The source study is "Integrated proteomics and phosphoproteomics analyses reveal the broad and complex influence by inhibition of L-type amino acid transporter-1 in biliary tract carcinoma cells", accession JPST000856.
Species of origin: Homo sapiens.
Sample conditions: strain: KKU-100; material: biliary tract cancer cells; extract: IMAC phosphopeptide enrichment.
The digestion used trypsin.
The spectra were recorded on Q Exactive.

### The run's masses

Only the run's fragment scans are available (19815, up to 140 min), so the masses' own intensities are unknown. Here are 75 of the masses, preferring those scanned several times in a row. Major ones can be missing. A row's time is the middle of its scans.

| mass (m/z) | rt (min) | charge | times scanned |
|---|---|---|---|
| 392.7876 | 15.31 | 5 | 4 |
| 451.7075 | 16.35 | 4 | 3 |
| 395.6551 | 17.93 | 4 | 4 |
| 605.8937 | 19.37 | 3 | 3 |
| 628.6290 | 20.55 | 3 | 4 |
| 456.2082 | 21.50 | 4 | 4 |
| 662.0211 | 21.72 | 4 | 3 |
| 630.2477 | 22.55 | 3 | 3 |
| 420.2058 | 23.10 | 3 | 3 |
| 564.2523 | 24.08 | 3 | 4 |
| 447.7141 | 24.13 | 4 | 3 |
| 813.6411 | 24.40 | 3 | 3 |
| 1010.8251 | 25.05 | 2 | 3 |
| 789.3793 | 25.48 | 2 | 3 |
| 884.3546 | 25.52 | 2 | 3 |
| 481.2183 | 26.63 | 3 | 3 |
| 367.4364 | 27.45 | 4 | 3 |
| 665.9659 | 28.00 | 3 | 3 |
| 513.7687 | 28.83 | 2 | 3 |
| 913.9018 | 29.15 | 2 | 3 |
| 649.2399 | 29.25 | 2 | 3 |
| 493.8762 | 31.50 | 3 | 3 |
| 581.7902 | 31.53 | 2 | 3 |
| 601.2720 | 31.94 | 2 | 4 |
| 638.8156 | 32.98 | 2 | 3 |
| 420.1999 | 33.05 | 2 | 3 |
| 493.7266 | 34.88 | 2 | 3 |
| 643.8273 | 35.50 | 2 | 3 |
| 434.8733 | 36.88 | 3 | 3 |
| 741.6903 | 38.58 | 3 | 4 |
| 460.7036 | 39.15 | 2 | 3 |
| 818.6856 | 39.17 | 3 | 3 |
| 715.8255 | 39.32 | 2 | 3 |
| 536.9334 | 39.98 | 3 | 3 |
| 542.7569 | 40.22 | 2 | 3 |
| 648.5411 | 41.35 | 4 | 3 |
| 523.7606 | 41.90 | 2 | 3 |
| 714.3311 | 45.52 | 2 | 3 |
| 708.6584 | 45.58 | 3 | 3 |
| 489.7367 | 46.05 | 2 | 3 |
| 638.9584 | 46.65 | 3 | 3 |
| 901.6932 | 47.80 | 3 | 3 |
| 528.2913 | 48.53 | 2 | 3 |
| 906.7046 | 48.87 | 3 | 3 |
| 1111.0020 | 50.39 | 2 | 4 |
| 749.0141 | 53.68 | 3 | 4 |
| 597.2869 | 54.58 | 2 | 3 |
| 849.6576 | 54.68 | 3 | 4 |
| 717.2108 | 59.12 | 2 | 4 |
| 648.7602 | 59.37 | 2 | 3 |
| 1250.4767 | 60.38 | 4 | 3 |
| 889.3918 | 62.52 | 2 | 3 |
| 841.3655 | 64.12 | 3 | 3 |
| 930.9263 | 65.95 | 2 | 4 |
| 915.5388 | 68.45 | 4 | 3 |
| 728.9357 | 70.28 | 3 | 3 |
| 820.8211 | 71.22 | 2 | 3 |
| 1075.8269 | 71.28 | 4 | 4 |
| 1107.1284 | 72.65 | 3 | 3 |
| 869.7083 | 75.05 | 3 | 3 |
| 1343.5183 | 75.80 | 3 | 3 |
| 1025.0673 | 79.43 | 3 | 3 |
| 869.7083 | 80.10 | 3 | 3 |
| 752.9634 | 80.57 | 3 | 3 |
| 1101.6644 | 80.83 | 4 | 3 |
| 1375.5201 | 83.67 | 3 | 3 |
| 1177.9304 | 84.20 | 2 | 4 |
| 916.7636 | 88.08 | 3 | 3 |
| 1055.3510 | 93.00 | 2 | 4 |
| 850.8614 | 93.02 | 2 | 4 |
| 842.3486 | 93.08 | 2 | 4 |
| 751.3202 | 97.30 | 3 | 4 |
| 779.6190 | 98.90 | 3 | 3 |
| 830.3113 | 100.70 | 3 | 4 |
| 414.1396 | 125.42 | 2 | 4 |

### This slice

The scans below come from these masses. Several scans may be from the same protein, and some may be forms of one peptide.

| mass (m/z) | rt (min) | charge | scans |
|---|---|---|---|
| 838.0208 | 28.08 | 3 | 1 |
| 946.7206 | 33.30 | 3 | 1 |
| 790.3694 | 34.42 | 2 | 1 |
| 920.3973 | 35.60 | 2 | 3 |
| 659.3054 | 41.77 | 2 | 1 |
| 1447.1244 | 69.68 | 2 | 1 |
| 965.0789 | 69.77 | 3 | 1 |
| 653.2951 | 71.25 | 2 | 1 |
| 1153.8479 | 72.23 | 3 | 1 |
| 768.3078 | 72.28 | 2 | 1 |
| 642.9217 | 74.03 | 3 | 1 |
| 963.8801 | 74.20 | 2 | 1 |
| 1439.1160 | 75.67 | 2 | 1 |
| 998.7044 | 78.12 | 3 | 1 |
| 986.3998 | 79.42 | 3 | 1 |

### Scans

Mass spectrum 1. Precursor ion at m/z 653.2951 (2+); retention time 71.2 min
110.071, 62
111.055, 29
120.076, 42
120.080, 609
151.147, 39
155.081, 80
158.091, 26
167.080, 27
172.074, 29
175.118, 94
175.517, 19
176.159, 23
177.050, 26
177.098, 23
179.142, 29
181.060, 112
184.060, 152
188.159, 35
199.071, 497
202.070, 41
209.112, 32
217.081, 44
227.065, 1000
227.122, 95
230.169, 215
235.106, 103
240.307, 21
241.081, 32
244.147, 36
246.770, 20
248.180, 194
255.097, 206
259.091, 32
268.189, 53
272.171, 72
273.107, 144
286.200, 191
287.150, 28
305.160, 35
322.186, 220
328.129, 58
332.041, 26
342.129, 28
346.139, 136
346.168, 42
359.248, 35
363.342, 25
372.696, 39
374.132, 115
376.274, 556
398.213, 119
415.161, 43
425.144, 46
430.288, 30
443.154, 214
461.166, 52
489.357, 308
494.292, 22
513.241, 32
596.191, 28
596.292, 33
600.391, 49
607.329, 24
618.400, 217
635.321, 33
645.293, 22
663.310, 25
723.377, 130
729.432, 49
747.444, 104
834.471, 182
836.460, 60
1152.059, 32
Proposed sequence: [Acetyl]-S[Phospho]DFSEELK[TMT6plex] (prob. 99%)
Protein: TATA box-binding protein-associated factor RNA polymerase I subunit A (TAF1A, Q15573)
Peak assignments: {"376.274": "y1", "489.357": "y2", "618.400": "y3", "747.444": "y4", "834.471": "y5", "359.248": "y1-NH3", "600.391": "y3-H2O", "729.432": "y4-H2O", "227.065": "b2-H3PO4", "374.132": "b3-H3PO4", "461.166": "b4-H3PO4", "199.071": "SE-H2O internal", "217.081": "SE internal", "235.106": "FS internal", "241.081": "EE-H2O internal", "259.091": "EE internal", "120.080": "immonium F", "230.169": "whole tag"}

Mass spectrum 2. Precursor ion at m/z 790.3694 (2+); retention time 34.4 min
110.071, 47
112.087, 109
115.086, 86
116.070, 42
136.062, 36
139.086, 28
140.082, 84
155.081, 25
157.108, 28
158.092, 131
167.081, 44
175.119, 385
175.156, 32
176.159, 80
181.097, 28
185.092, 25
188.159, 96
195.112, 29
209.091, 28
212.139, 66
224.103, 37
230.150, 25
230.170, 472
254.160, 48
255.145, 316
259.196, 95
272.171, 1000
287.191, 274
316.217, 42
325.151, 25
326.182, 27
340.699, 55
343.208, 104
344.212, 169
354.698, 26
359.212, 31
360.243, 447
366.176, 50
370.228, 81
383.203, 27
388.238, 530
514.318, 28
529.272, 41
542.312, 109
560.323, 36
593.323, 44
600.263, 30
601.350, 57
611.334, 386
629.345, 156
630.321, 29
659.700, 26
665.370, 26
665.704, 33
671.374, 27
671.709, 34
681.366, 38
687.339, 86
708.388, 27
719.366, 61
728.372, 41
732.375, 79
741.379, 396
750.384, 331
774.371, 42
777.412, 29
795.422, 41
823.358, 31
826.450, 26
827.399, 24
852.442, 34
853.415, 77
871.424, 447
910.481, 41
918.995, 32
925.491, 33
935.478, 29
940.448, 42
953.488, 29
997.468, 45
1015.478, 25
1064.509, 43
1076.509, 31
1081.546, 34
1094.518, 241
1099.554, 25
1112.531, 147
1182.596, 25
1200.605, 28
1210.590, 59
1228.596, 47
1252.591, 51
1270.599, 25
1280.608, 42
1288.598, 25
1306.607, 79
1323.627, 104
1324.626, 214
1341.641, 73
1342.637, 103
Proposed sequence: [TMT6plex]-GTPGS[Phospho]PSGTQEPR (prob. 99%)
Protein: snRNA-activating protein complex subunit 4 (SNAPC4, Q5SXM2)
Peak assignments: {"175.119": "y1", "272.171": "y2", "529.272": "y4", "630.321": "y5", "687.339": "y6", "774.371": "y7", "871.424": "y8", "287.191": "b1", "388.238": "b2", "542.312": "b4", "157.108": "y1-H2O", "158.092": "y1-NH3", "254.160": "y2-H2O", "255.145": "y2-NH3", "383.203": "y3-H2O", "853.415": "y8-H2O", "940.448": "y9-H3PO4", "997.468": "y10-H3PO4", "1094.518": "y11-H3PO4", "370.228": "b2-H2O", "611.334": "b5-H3PO4", "708.388": "b6-H3PO4", "795.422": "b7-H3PO4", "852.442": "b8-H3PO4", "953.488": "b9-H3PO4", "1081.546": "b10-H3PO4", "1210.590": "b11-H3PO4", "259.196": "a1", "360.243": "a2", "514.318": "a4", "741.379": "precursor-H3PO4(2+)", "155.081": "PG internal", "167.081": "PS-H2O internal", "185.092": "PS internal", "600.263": "PSGTQE internal", "112.087": "immonium R-NH3", "230.170": "whole tag"}

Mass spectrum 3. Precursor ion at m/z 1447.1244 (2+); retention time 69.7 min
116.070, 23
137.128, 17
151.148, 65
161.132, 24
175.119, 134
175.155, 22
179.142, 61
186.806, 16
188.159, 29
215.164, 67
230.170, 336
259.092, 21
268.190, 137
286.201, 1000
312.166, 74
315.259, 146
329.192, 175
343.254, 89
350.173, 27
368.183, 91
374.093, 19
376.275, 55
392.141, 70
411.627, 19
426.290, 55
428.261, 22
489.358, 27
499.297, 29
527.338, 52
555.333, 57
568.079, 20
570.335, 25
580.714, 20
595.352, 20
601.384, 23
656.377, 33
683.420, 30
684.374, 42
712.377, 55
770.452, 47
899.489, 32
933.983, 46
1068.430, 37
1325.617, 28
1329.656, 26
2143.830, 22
Proposed sequence: [TMT6plex]-IM[Oxidation]EETS[Phospho]GM[Oxidation]EEEEEEESIAAVPGR (prob. 50%); [TMT6plex]-IM[Oxidation]EET[Phospho]SGM[Oxidation]EEEEEEESIAAVPGR (prob. 40%)
Protein: Bromodomain adjacent to zinc finger domain protein 2A (BAZ2A, Q9UIF9)
Peak assignments, assuming the first: {"175.119": "y1", "329.192": "y3", "428.261": "y4", "499.297": "y5", "570.335": "y6", "683.420": "y7", "770.452": "y8", "899.489": "y9", "343.254": "b1", "312.166": "y3-NH3", "426.290": "b2-CH4SO", "555.333": "b3-CH4SO", "684.374": "b4-CH4SO", "315.259": "a1", "230.170": "whole tag"}

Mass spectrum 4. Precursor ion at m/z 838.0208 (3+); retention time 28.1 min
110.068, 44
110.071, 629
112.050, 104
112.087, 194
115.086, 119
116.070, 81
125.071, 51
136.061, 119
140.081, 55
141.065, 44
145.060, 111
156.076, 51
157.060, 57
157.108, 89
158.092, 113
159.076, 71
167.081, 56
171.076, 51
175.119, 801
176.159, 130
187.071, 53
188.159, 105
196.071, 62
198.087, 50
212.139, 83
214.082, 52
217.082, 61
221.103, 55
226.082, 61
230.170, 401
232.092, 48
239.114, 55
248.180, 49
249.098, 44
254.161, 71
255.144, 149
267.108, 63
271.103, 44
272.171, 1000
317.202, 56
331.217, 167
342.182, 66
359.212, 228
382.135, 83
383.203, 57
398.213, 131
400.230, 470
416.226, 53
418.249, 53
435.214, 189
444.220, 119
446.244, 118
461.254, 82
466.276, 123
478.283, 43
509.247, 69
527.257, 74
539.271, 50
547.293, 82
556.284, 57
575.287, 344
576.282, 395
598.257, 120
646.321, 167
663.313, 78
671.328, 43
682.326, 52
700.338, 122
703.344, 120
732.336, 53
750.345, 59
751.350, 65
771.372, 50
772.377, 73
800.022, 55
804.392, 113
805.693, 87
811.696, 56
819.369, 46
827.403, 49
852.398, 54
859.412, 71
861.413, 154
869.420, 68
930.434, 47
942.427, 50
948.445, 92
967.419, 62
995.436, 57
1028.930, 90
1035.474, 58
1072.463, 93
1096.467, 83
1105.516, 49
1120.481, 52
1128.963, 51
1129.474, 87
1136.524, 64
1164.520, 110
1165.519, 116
Proposed sequence: [TMT6plex]-ESEAGTGSSEHEDGEREGS[Phospho]PR (prob. 99%)
Protein: DmX-like protein 2 (DMXL2, Q8TDJ6)
Peak assignments: {"175.119": "y1", "272.171": "y2", "359.212": "b1", "446.244": "b2", "575.287": "b3", "646.321": "b4", "703.344": "b5", "804.392": "b6", "861.413": "b7", "948.445": "b8", "1035.474": "b9", "1164.520": "b10", "157.108": "y1-H2O", "158.092": "y1-NH3", "254.161": "y2-H2O", "255.144": "y2-NH3", "398.213": "y4-H3PO4", "527.257": "y5-H3PO4", "342.182": "y6-H3PO4(2+)", "869.420": "y8-H3PO4", "435.214": "y8-H3PO4(2+)", "930.434": "b8-H2O", "1028.930": "b18-NH3(2+)", "1120.481": "b20-H3PO4(2+)", "331.217": "a1", "418.249": "a2", "547.293": "a3", "1136.524": "a10", "141.065": "GT-H2O internal", "145.060": "GS internal", "159.076": "GT internal", "187.071": "GE internal", "214.082": "GSS-H2O internal", "217.082": "SE internal", "232.092": "GSS internal", "239.114": "EH-CO internal", "249.098": "EH-H2O internal", "267.108": "EH internal", "382.135": "HED internal", "110.071": "immonium H", "112.087": "immonium R-NH3", "230.170": "whole tag", "1165.519": "b10 isotope"}

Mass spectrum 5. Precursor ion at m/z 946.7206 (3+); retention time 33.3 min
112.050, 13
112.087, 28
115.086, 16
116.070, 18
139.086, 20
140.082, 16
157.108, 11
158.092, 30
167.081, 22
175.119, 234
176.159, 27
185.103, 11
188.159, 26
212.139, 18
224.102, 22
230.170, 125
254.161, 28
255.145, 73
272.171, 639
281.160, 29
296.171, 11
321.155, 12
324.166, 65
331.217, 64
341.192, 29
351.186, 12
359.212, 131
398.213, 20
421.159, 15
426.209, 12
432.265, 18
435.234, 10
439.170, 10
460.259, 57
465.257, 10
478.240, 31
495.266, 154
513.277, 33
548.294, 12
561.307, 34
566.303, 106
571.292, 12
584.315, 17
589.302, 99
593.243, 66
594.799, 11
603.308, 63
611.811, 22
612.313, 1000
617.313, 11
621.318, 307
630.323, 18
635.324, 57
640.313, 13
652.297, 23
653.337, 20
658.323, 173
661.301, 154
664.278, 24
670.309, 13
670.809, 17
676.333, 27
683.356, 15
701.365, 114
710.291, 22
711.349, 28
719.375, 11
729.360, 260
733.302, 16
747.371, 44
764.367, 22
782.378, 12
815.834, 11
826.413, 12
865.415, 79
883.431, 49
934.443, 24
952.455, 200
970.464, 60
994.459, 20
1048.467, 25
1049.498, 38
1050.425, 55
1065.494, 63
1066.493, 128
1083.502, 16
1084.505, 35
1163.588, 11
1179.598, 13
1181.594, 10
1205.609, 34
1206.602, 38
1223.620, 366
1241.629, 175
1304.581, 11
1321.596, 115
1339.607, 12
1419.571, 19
Proposed sequence: none found

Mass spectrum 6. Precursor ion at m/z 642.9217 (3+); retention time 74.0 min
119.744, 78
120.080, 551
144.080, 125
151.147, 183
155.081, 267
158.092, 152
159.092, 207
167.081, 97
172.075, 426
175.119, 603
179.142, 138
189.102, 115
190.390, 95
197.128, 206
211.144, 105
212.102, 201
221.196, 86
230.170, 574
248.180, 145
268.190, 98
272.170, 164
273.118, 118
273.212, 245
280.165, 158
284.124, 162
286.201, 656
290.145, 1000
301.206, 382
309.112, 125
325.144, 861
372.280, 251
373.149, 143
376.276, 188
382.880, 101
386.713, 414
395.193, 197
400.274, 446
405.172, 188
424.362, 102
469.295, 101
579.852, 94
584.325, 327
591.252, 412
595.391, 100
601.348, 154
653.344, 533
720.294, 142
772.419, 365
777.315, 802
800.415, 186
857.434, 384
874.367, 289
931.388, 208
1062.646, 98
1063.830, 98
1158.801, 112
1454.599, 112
Proposed sequence: [TMT6plex]-AVS[Phospho]DS[Phospho]FGPGEWDDR (prob. 99%)
Protein: Protein lifeguard 3 (TMBIM1, Q969X1)
Peak assignments: {"175.119": "y1", "290.145": "y2", "405.172": "y3", "591.252": "y4", "720.294": "y5", "777.315": "y6", "874.367": "y7", "931.388": "y8", "301.206": "b1", "400.274": "b2", "158.092": "y1-NH3", "273.118": "y2-NH3", "469.295": "b3-H3PO4", "584.325": "b4-H3PO4", "273.212": "a1", "372.280": "a2", "155.081": "GP internal", "212.102": "GPG internal", "284.124": "PGE internal", "373.149": "GEW internal", "120.080": "immonium F", "159.092": "immonium W", "230.170": "whole tag"}

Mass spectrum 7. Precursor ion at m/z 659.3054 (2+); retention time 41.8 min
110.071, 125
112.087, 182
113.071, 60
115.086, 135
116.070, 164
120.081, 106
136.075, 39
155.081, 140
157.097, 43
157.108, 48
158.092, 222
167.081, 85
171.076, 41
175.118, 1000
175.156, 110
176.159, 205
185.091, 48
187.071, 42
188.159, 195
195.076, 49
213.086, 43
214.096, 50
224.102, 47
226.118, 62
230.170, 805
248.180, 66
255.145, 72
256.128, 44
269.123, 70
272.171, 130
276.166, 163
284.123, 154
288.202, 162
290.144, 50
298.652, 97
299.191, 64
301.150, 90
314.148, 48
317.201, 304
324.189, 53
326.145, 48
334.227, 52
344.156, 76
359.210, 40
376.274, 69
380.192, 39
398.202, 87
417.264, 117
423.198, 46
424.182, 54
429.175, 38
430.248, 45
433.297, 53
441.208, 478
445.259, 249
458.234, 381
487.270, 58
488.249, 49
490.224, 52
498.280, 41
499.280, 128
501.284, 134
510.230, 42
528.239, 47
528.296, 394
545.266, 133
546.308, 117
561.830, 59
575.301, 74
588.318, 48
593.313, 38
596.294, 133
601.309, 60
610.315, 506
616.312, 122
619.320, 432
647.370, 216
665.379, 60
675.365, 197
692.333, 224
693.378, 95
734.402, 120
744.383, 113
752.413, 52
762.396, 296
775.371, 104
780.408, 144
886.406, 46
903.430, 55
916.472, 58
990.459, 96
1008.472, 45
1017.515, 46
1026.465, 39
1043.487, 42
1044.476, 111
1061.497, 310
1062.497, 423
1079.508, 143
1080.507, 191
Proposed sequence: [TMT6plex]-SQT[Phospho]FSPGER (prob. 95%)
Protein: Protein WWC2 (WWC2, Q6AWC2)
Peak assignments: {"175.118": "y1", "458.234": "y4", "545.266": "y5", "692.333": "y6", "317.201": "b1", "445.259": "b2", "157.108": "y1-H2O", "158.092": "y1-NH3", "344.156": "y3-NH3", "441.208": "y4-NH3", "528.239": "y5-NH3", "775.371": "y7-H3PO4", "903.430": "y8-H3PO4", "528.296": "b3-H3PO4", "675.365": "b4-H3PO4", "762.396": "b5-H3PO4", "916.472": "b7-H3PO4", "417.264": "a2", "610.315": "precursor-H3PO4(2+)", "284.123": "PGE internal", "112.087": "immonium R-NH3", "120.081": "immonium F", "230.170": "whole tag"}

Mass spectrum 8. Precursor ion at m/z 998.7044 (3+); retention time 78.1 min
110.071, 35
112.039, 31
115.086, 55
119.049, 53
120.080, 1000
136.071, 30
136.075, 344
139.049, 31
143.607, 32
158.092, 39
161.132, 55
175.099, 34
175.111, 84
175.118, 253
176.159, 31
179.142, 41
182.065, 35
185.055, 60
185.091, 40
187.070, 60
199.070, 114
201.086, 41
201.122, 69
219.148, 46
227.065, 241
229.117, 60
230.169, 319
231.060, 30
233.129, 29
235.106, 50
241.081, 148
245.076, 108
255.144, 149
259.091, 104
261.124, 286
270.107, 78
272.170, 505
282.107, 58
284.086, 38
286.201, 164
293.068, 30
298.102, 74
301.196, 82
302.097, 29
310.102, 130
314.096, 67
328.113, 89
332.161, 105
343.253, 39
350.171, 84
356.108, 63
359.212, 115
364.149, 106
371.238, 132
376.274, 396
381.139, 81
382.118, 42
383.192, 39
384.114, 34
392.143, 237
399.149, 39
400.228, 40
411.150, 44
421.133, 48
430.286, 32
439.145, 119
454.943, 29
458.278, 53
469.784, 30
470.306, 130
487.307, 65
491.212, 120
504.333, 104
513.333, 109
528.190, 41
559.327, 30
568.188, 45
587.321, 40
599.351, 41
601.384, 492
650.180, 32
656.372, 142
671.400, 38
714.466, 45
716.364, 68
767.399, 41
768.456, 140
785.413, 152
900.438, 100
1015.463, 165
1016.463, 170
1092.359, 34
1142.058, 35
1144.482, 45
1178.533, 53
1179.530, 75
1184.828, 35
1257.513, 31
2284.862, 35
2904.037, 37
Proposed sequence: unknown

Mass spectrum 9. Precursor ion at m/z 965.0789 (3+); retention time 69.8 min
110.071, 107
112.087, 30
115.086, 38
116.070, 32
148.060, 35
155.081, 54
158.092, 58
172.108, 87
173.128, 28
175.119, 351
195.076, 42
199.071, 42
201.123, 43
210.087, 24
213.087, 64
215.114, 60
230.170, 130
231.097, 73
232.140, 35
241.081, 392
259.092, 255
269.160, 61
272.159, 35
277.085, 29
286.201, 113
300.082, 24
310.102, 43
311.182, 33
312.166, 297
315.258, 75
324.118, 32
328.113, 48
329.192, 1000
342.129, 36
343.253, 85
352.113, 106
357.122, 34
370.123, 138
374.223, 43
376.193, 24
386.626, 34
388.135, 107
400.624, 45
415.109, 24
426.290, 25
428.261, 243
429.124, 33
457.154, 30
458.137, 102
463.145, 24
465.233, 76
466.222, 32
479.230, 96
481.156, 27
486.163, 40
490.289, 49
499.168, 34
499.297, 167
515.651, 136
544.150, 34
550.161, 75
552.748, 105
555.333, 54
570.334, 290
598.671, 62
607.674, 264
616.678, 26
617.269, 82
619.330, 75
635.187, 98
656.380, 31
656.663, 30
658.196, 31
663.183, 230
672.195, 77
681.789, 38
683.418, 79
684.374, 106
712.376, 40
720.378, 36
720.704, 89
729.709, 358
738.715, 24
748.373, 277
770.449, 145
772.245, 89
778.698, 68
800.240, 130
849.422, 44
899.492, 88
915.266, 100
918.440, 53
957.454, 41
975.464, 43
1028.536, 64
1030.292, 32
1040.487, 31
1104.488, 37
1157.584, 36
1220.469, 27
Proposed sequence: [TMT6plex]-IM[Oxidation]EETS[Phospho]GM[Oxidation]EEEEEEESIAAVPGR (prob. 95%)
Protein: Bromodomain adjacent to zinc finger domain protein 2A (BAZ2A, Q9UIF9)
Peak assignments: {"175.119": "y1", "232.140": "y2", "329.192": "y3", "428.261": "y4", "499.297": "y5", "570.334": "y6", "683.418": "y7", "770.449": "y8", "899.492": "y9", "1028.536": "y10", "1157.584": "y11", "343.253": "b1", "490.289": "b2", "619.330": "b3", "748.373": "b4", "849.422": "b5", "1220.469": "b8", "158.092": "y1-NH3", "215.114": "y2-NH3", "311.182": "y3-H2O", "312.166": "y3-NH3", "426.290": "b2-CH4SO", "555.333": "b3-CH4SO", "684.374": "b4-CH4SO", "918.440": "b6-H3PO4", "975.464": "b7-H3PO4", "315.258": "a1", "720.378": "a4", "272.159": "SIA internal", "370.123": "EEE-H2O internal", "388.135": "EEE internal", "463.145": "GM[Oxidation]EE internal", "112.087": "immonium R-NH3", "230.170": "whole tag"}

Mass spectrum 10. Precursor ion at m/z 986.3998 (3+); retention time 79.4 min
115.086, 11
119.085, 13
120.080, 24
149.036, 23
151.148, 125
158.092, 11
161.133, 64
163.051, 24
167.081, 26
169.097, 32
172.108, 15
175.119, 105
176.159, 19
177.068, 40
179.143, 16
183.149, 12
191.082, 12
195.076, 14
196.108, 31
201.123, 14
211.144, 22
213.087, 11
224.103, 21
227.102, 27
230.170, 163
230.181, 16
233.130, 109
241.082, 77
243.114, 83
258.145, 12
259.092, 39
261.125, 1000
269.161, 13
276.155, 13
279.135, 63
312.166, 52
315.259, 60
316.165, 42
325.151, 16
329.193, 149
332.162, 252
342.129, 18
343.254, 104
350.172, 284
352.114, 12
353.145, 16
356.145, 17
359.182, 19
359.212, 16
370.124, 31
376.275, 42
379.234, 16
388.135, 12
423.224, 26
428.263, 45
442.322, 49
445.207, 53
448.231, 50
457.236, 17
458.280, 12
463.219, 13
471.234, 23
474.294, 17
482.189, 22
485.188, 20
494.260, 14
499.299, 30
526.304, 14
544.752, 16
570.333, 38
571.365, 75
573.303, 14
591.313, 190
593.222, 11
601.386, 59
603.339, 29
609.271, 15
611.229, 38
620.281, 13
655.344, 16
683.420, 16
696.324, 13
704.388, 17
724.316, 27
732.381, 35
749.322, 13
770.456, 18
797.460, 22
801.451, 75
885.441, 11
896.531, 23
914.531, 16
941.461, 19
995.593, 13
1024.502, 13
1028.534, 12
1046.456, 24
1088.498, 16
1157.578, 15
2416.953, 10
Against scan 9, this peptide measures about 63.96 Da heavier. Shared peaks include scan 9's y3, y4, y5, y6, y7, y8, y10 and y11.
Proposed sequence: [TMT6plex]-IMEET[Phospho]S[Phospho]GM[Oxidation]EEEEEEESIAAVPGR (prob. 99%)
Protein: Bromodomain adjacent to zinc finger domain protein 2A (BAZ2A, Q9UIF9)
Peak assignments: {"175.119": "y1", "329.193": "y3", "428.263": "y4", "499.299": "y5", "570.333": "y6", "683.420": "y7", "770.456": "y8", "1028.534": "y10", "1157.578": "y11", "343.254": "b1", "474.294": "b2", "603.339": "b3", "732.381": "b4", "158.092": "y1-NH3", "312.166": "y3-NH3", "315.259": "a1", "704.388": "a4", "230.170": "whole tag"}

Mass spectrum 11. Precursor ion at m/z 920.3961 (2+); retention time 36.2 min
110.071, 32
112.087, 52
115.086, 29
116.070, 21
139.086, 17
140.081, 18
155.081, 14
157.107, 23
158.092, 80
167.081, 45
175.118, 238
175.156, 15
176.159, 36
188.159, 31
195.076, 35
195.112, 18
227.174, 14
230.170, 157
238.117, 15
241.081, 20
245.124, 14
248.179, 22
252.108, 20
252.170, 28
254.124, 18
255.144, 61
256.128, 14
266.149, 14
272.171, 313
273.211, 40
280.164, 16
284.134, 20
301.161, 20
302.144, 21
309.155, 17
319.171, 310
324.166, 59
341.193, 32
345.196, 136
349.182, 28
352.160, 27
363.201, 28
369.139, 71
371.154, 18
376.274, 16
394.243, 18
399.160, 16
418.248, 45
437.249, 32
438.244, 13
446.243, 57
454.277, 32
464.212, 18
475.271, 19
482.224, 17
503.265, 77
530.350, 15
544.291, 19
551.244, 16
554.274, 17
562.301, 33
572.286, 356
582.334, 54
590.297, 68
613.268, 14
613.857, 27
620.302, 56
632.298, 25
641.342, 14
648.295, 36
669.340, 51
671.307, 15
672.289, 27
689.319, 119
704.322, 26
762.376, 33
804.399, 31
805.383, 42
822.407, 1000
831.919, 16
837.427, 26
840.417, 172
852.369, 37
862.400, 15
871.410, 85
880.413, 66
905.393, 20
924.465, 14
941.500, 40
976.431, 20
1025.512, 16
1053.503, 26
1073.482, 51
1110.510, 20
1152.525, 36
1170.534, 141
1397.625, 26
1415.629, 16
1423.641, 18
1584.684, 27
Proposed sequence: [TMT6plex]-DTGS[Phospho]PPASEGPTDGSR (prob. 90%)
Protein: KICSTOR complex protein ITFG2 (ITFG2, Q969R8)
Peak assignments: {"175.118": "y1", "319.171": "y3", "632.298": "y6", "689.319": "y7", "905.393": "y9", "976.431": "y10", "1073.482": "y11", "1170.534": "y12", "345.196": "b1", "446.243": "b2", "503.265": "b3", "157.107": "y1-H2O", "158.092": "y1-NH3", "245.124": "y2-NH3", "301.161": "y3-H2O", "302.144": "y3-NH3", "671.307": "y7-H2O", "672.289": "y7-NH3", "1152.525": "y12-H2O", "1397.625": "y15-H3PO4", "572.286": "b4-H3PO4", "669.340": "b5-H3PO4", "837.427": "b7-H3PO4", "924.465": "b8-H3PO4", "1053.503": "b9-H3PO4", "1423.641": "b13-H3PO4", "418.248": "a2", "475.271": "a3", "871.410": "precursor-H3PO4(2+)", "238.117": "PAS-H2O internal", "256.128": "PAS internal", "266.149": "PPA internal", "371.154": "SEGP internal", "482.224": "PPASE internal", "112.087": "immonium R-NH3", "230.170": "whole tag"}

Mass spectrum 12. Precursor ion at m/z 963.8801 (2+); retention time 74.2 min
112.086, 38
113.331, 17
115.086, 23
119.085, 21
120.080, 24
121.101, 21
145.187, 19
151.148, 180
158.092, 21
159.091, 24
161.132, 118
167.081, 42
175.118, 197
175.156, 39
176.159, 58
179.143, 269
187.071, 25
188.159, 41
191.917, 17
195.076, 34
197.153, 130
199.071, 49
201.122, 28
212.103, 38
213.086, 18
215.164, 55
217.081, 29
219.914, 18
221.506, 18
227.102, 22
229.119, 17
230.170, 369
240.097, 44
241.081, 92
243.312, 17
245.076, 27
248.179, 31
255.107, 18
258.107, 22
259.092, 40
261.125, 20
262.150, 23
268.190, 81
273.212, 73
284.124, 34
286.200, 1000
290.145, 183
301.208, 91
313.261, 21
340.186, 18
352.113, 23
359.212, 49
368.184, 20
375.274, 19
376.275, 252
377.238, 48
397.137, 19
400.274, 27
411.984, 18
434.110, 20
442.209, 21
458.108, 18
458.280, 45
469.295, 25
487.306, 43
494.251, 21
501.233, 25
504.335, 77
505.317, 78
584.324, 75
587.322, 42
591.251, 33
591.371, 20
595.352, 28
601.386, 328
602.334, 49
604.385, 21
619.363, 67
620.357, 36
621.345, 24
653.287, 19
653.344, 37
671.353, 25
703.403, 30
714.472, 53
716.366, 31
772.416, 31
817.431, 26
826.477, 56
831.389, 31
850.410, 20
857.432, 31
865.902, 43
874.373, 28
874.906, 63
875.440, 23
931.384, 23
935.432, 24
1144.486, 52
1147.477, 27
The same neutral mass as scan 6, in a different charge state and at about the same time. The peaks in common include scan 6's b1, b2, y1, y2, y4, y7 and y8.
Proposed sequence: [TMT6plex]-AVS[Phospho]DS[Phospho]FGPGEWDDR (prob. 90%)
Protein: Protein lifeguard 3 (TMBIM1, Q969X1)
Peak assignments: {"175.118": "y1", "290.145": "y2", "591.251": "y4", "874.373": "y7", "931.384": "y8", "301.208": "b1", "400.274": "b2", "158.092": "y1-NH3", "1147.477": "y10-H3PO4", "469.295": "b3-H3PO4", "584.324": "b4-H3PO4", "273.212": "a1", "112.086": "immonium R-NH3", "120.080": "immonium F", "159.091": "immonium W", "230.170": "whole tag"}

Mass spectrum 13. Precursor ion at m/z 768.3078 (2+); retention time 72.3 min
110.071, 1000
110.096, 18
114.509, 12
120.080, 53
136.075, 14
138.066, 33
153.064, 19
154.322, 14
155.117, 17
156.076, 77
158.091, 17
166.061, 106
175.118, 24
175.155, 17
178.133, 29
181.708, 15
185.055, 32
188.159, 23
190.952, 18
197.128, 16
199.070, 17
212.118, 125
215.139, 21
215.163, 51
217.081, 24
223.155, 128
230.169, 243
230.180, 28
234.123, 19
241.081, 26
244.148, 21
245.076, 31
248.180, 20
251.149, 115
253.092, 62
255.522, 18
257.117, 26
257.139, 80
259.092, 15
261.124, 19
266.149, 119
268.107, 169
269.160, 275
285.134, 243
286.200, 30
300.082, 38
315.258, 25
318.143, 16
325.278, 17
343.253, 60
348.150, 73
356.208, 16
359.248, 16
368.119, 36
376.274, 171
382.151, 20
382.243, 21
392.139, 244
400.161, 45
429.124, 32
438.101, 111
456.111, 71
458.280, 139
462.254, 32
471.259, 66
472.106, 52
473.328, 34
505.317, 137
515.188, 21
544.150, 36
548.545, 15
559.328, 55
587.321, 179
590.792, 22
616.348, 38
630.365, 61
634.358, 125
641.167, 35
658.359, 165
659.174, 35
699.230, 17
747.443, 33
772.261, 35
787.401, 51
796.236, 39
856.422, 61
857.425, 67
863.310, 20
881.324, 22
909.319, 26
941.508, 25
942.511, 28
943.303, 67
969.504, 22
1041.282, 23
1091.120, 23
Proposed sequence: no reliable match

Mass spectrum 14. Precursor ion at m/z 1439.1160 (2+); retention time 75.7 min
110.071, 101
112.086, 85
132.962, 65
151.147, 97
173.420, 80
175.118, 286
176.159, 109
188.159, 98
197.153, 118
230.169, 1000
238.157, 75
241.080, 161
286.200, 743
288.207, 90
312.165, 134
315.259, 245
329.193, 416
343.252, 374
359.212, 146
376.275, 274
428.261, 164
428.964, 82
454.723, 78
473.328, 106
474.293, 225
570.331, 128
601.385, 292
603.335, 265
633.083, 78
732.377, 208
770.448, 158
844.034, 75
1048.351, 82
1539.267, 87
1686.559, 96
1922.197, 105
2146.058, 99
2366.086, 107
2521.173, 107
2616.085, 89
Proposed sequence: [TMT6plex]-IMEET[Phospho]SGM[Oxidation]EEEEEEESIAAVPGR (prob. 45%); [TMT6plex]-IMEETS[Phospho]GM[Oxidation]EEEEEEESIAAVPGR (prob. 45%)
Protein: Bromodomain adjacent to zinc finger domain protein 2A (BAZ2A, Q9UIF9)
Peak assignments, assuming the first: {"175.118": "y1", "329.193": "y3", "428.261": "y4", "570.331": "y6", "770.448": "y8", "343.252": "b1", "474.293": "b2", "603.335": "b3", "732.377": "b4", "312.165": "y3-NH3", "315.259": "a1", "112.086": "immonium R-NH3", "230.169": "whole tag"}

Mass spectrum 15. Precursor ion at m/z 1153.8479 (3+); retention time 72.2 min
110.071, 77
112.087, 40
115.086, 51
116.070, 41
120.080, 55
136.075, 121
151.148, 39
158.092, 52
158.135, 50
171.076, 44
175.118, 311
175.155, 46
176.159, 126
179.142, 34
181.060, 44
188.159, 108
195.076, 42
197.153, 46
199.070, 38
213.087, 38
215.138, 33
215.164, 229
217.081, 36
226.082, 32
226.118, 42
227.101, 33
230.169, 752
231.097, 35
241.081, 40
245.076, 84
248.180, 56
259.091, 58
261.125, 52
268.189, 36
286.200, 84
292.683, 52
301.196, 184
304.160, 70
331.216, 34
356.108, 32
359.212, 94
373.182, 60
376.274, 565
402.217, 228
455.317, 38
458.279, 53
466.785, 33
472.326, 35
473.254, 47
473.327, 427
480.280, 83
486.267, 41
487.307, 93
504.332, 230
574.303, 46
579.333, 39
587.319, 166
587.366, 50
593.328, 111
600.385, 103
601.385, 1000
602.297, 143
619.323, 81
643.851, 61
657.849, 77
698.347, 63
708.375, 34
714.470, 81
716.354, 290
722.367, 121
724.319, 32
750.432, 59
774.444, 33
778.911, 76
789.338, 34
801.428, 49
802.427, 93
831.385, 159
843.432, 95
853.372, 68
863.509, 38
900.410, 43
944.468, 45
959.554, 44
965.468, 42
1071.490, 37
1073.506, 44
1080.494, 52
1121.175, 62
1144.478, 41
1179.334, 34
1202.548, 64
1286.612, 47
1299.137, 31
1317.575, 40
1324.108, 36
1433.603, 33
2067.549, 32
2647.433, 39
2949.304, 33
Proposed sequence: [TMT6plex]-GDAEK[TMT6plex]PEEELEEDDDEELDETLS[Phospho]ER (prob. 90%)
Protein: Mitochondrial import receptor subunit TOM22 homolog (TOMM22, Q9NS69)
Peak assignments: {"175.118": "y1", "304.160": "y2", "402.217": "b2", "473.254": "b3", "602.297": "b4", "959.554": "b5", "480.280": "b5(2+)", "593.328": "b7(2+)", "657.849": "b8(2+)", "722.367": "b9(2+)", "778.911": "b10(2+)", "843.432": "b11(2+)", "965.468": "b13(2+)", "1080.494": "b15(2+)", "158.092": "y1-NH3", "373.182": "y3-H3PO4", "486.267": "y4-H3PO4", "587.319": "y5-H3PO4", "716.354": "y6-H3PO4", "831.385": "y7-H3PO4", "944.468": "y8-H3PO4", "1073.506": "y9-H3PO4", "1202.548": "y10-H3PO4", "1317.575": "y11-H3PO4", "1071.490": "b15-H2O(2+)", "574.303": "a4", "1121.175": "precursor-H3PO4(3+)", "112.087": "immonium R-NH3", "230.169": "whole tag"}

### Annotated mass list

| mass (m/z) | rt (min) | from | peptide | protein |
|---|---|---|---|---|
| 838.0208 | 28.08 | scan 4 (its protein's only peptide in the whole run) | [TMT6plex]-ESEAGTGSSEHEDGEREGS[Phospho]PR | DMXL2 (rests on one peptide) |
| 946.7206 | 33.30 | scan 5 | unassigned | - |
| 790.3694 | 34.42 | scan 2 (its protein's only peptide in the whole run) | [TMT6plex]-GTPGS[Phospho]PSGTQEPR | SNAPC4 (rests on one peptide) |
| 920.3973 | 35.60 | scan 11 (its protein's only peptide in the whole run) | [TMT6plex]-DTGS[Phospho]PPASEGPTDGSR | ITFG2 (rests on one peptide) |
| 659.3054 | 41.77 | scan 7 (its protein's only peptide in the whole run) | [TMT6plex]-SQT[Phospho]FSPGER | WWC2 (rests on one peptide) |
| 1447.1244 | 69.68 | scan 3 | [TMT6plex]-IM[Oxidation]EETS[Phospho]GM[Oxidation]EEEEEEESIAAVPGR (site uncertain) | BAZ2A |
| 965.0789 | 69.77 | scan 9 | [TMT6plex]-IM[Oxidation]EETS[Phospho]GM[Oxidation]EEEEEEESIAAVPGR | BAZ2A |
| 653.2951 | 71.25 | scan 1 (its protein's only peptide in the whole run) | [Acetyl]-S[Phospho]DFSEELK[TMT6plex] | TAF1A (rests on one peptide) |
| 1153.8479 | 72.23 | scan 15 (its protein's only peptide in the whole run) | [TMT6plex]-GDAEK[TMT6plex]PEEELEEDDDEELDETLS[Phospho]ER | TOMM22 (rests on one peptide) |
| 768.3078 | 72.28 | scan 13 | unassigned | - |
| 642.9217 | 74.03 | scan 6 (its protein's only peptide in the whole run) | [TMT6plex]-AVS[Phospho]DS[Phospho]FGPGEWDDR | TMBIM1 (rests on one peptide) |
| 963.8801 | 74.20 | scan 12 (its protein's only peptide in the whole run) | [TMT6plex]-AVS[Phospho]DS[Phospho]FGPGEWDDR | TMBIM1 (rests on one peptide) |
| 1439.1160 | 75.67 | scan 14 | [TMT6plex]-IMEET[Phospho]SGM[Oxidation]EEEEEEESIAAVPGR (site uncertain) | BAZ2A |
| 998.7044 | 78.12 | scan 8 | unassigned | - |
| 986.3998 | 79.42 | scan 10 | [TMT6plex]-IMEET[Phospho]S[Phospho]GM[Oxidation]EEEEEEESIAAVPGR | BAZ2A |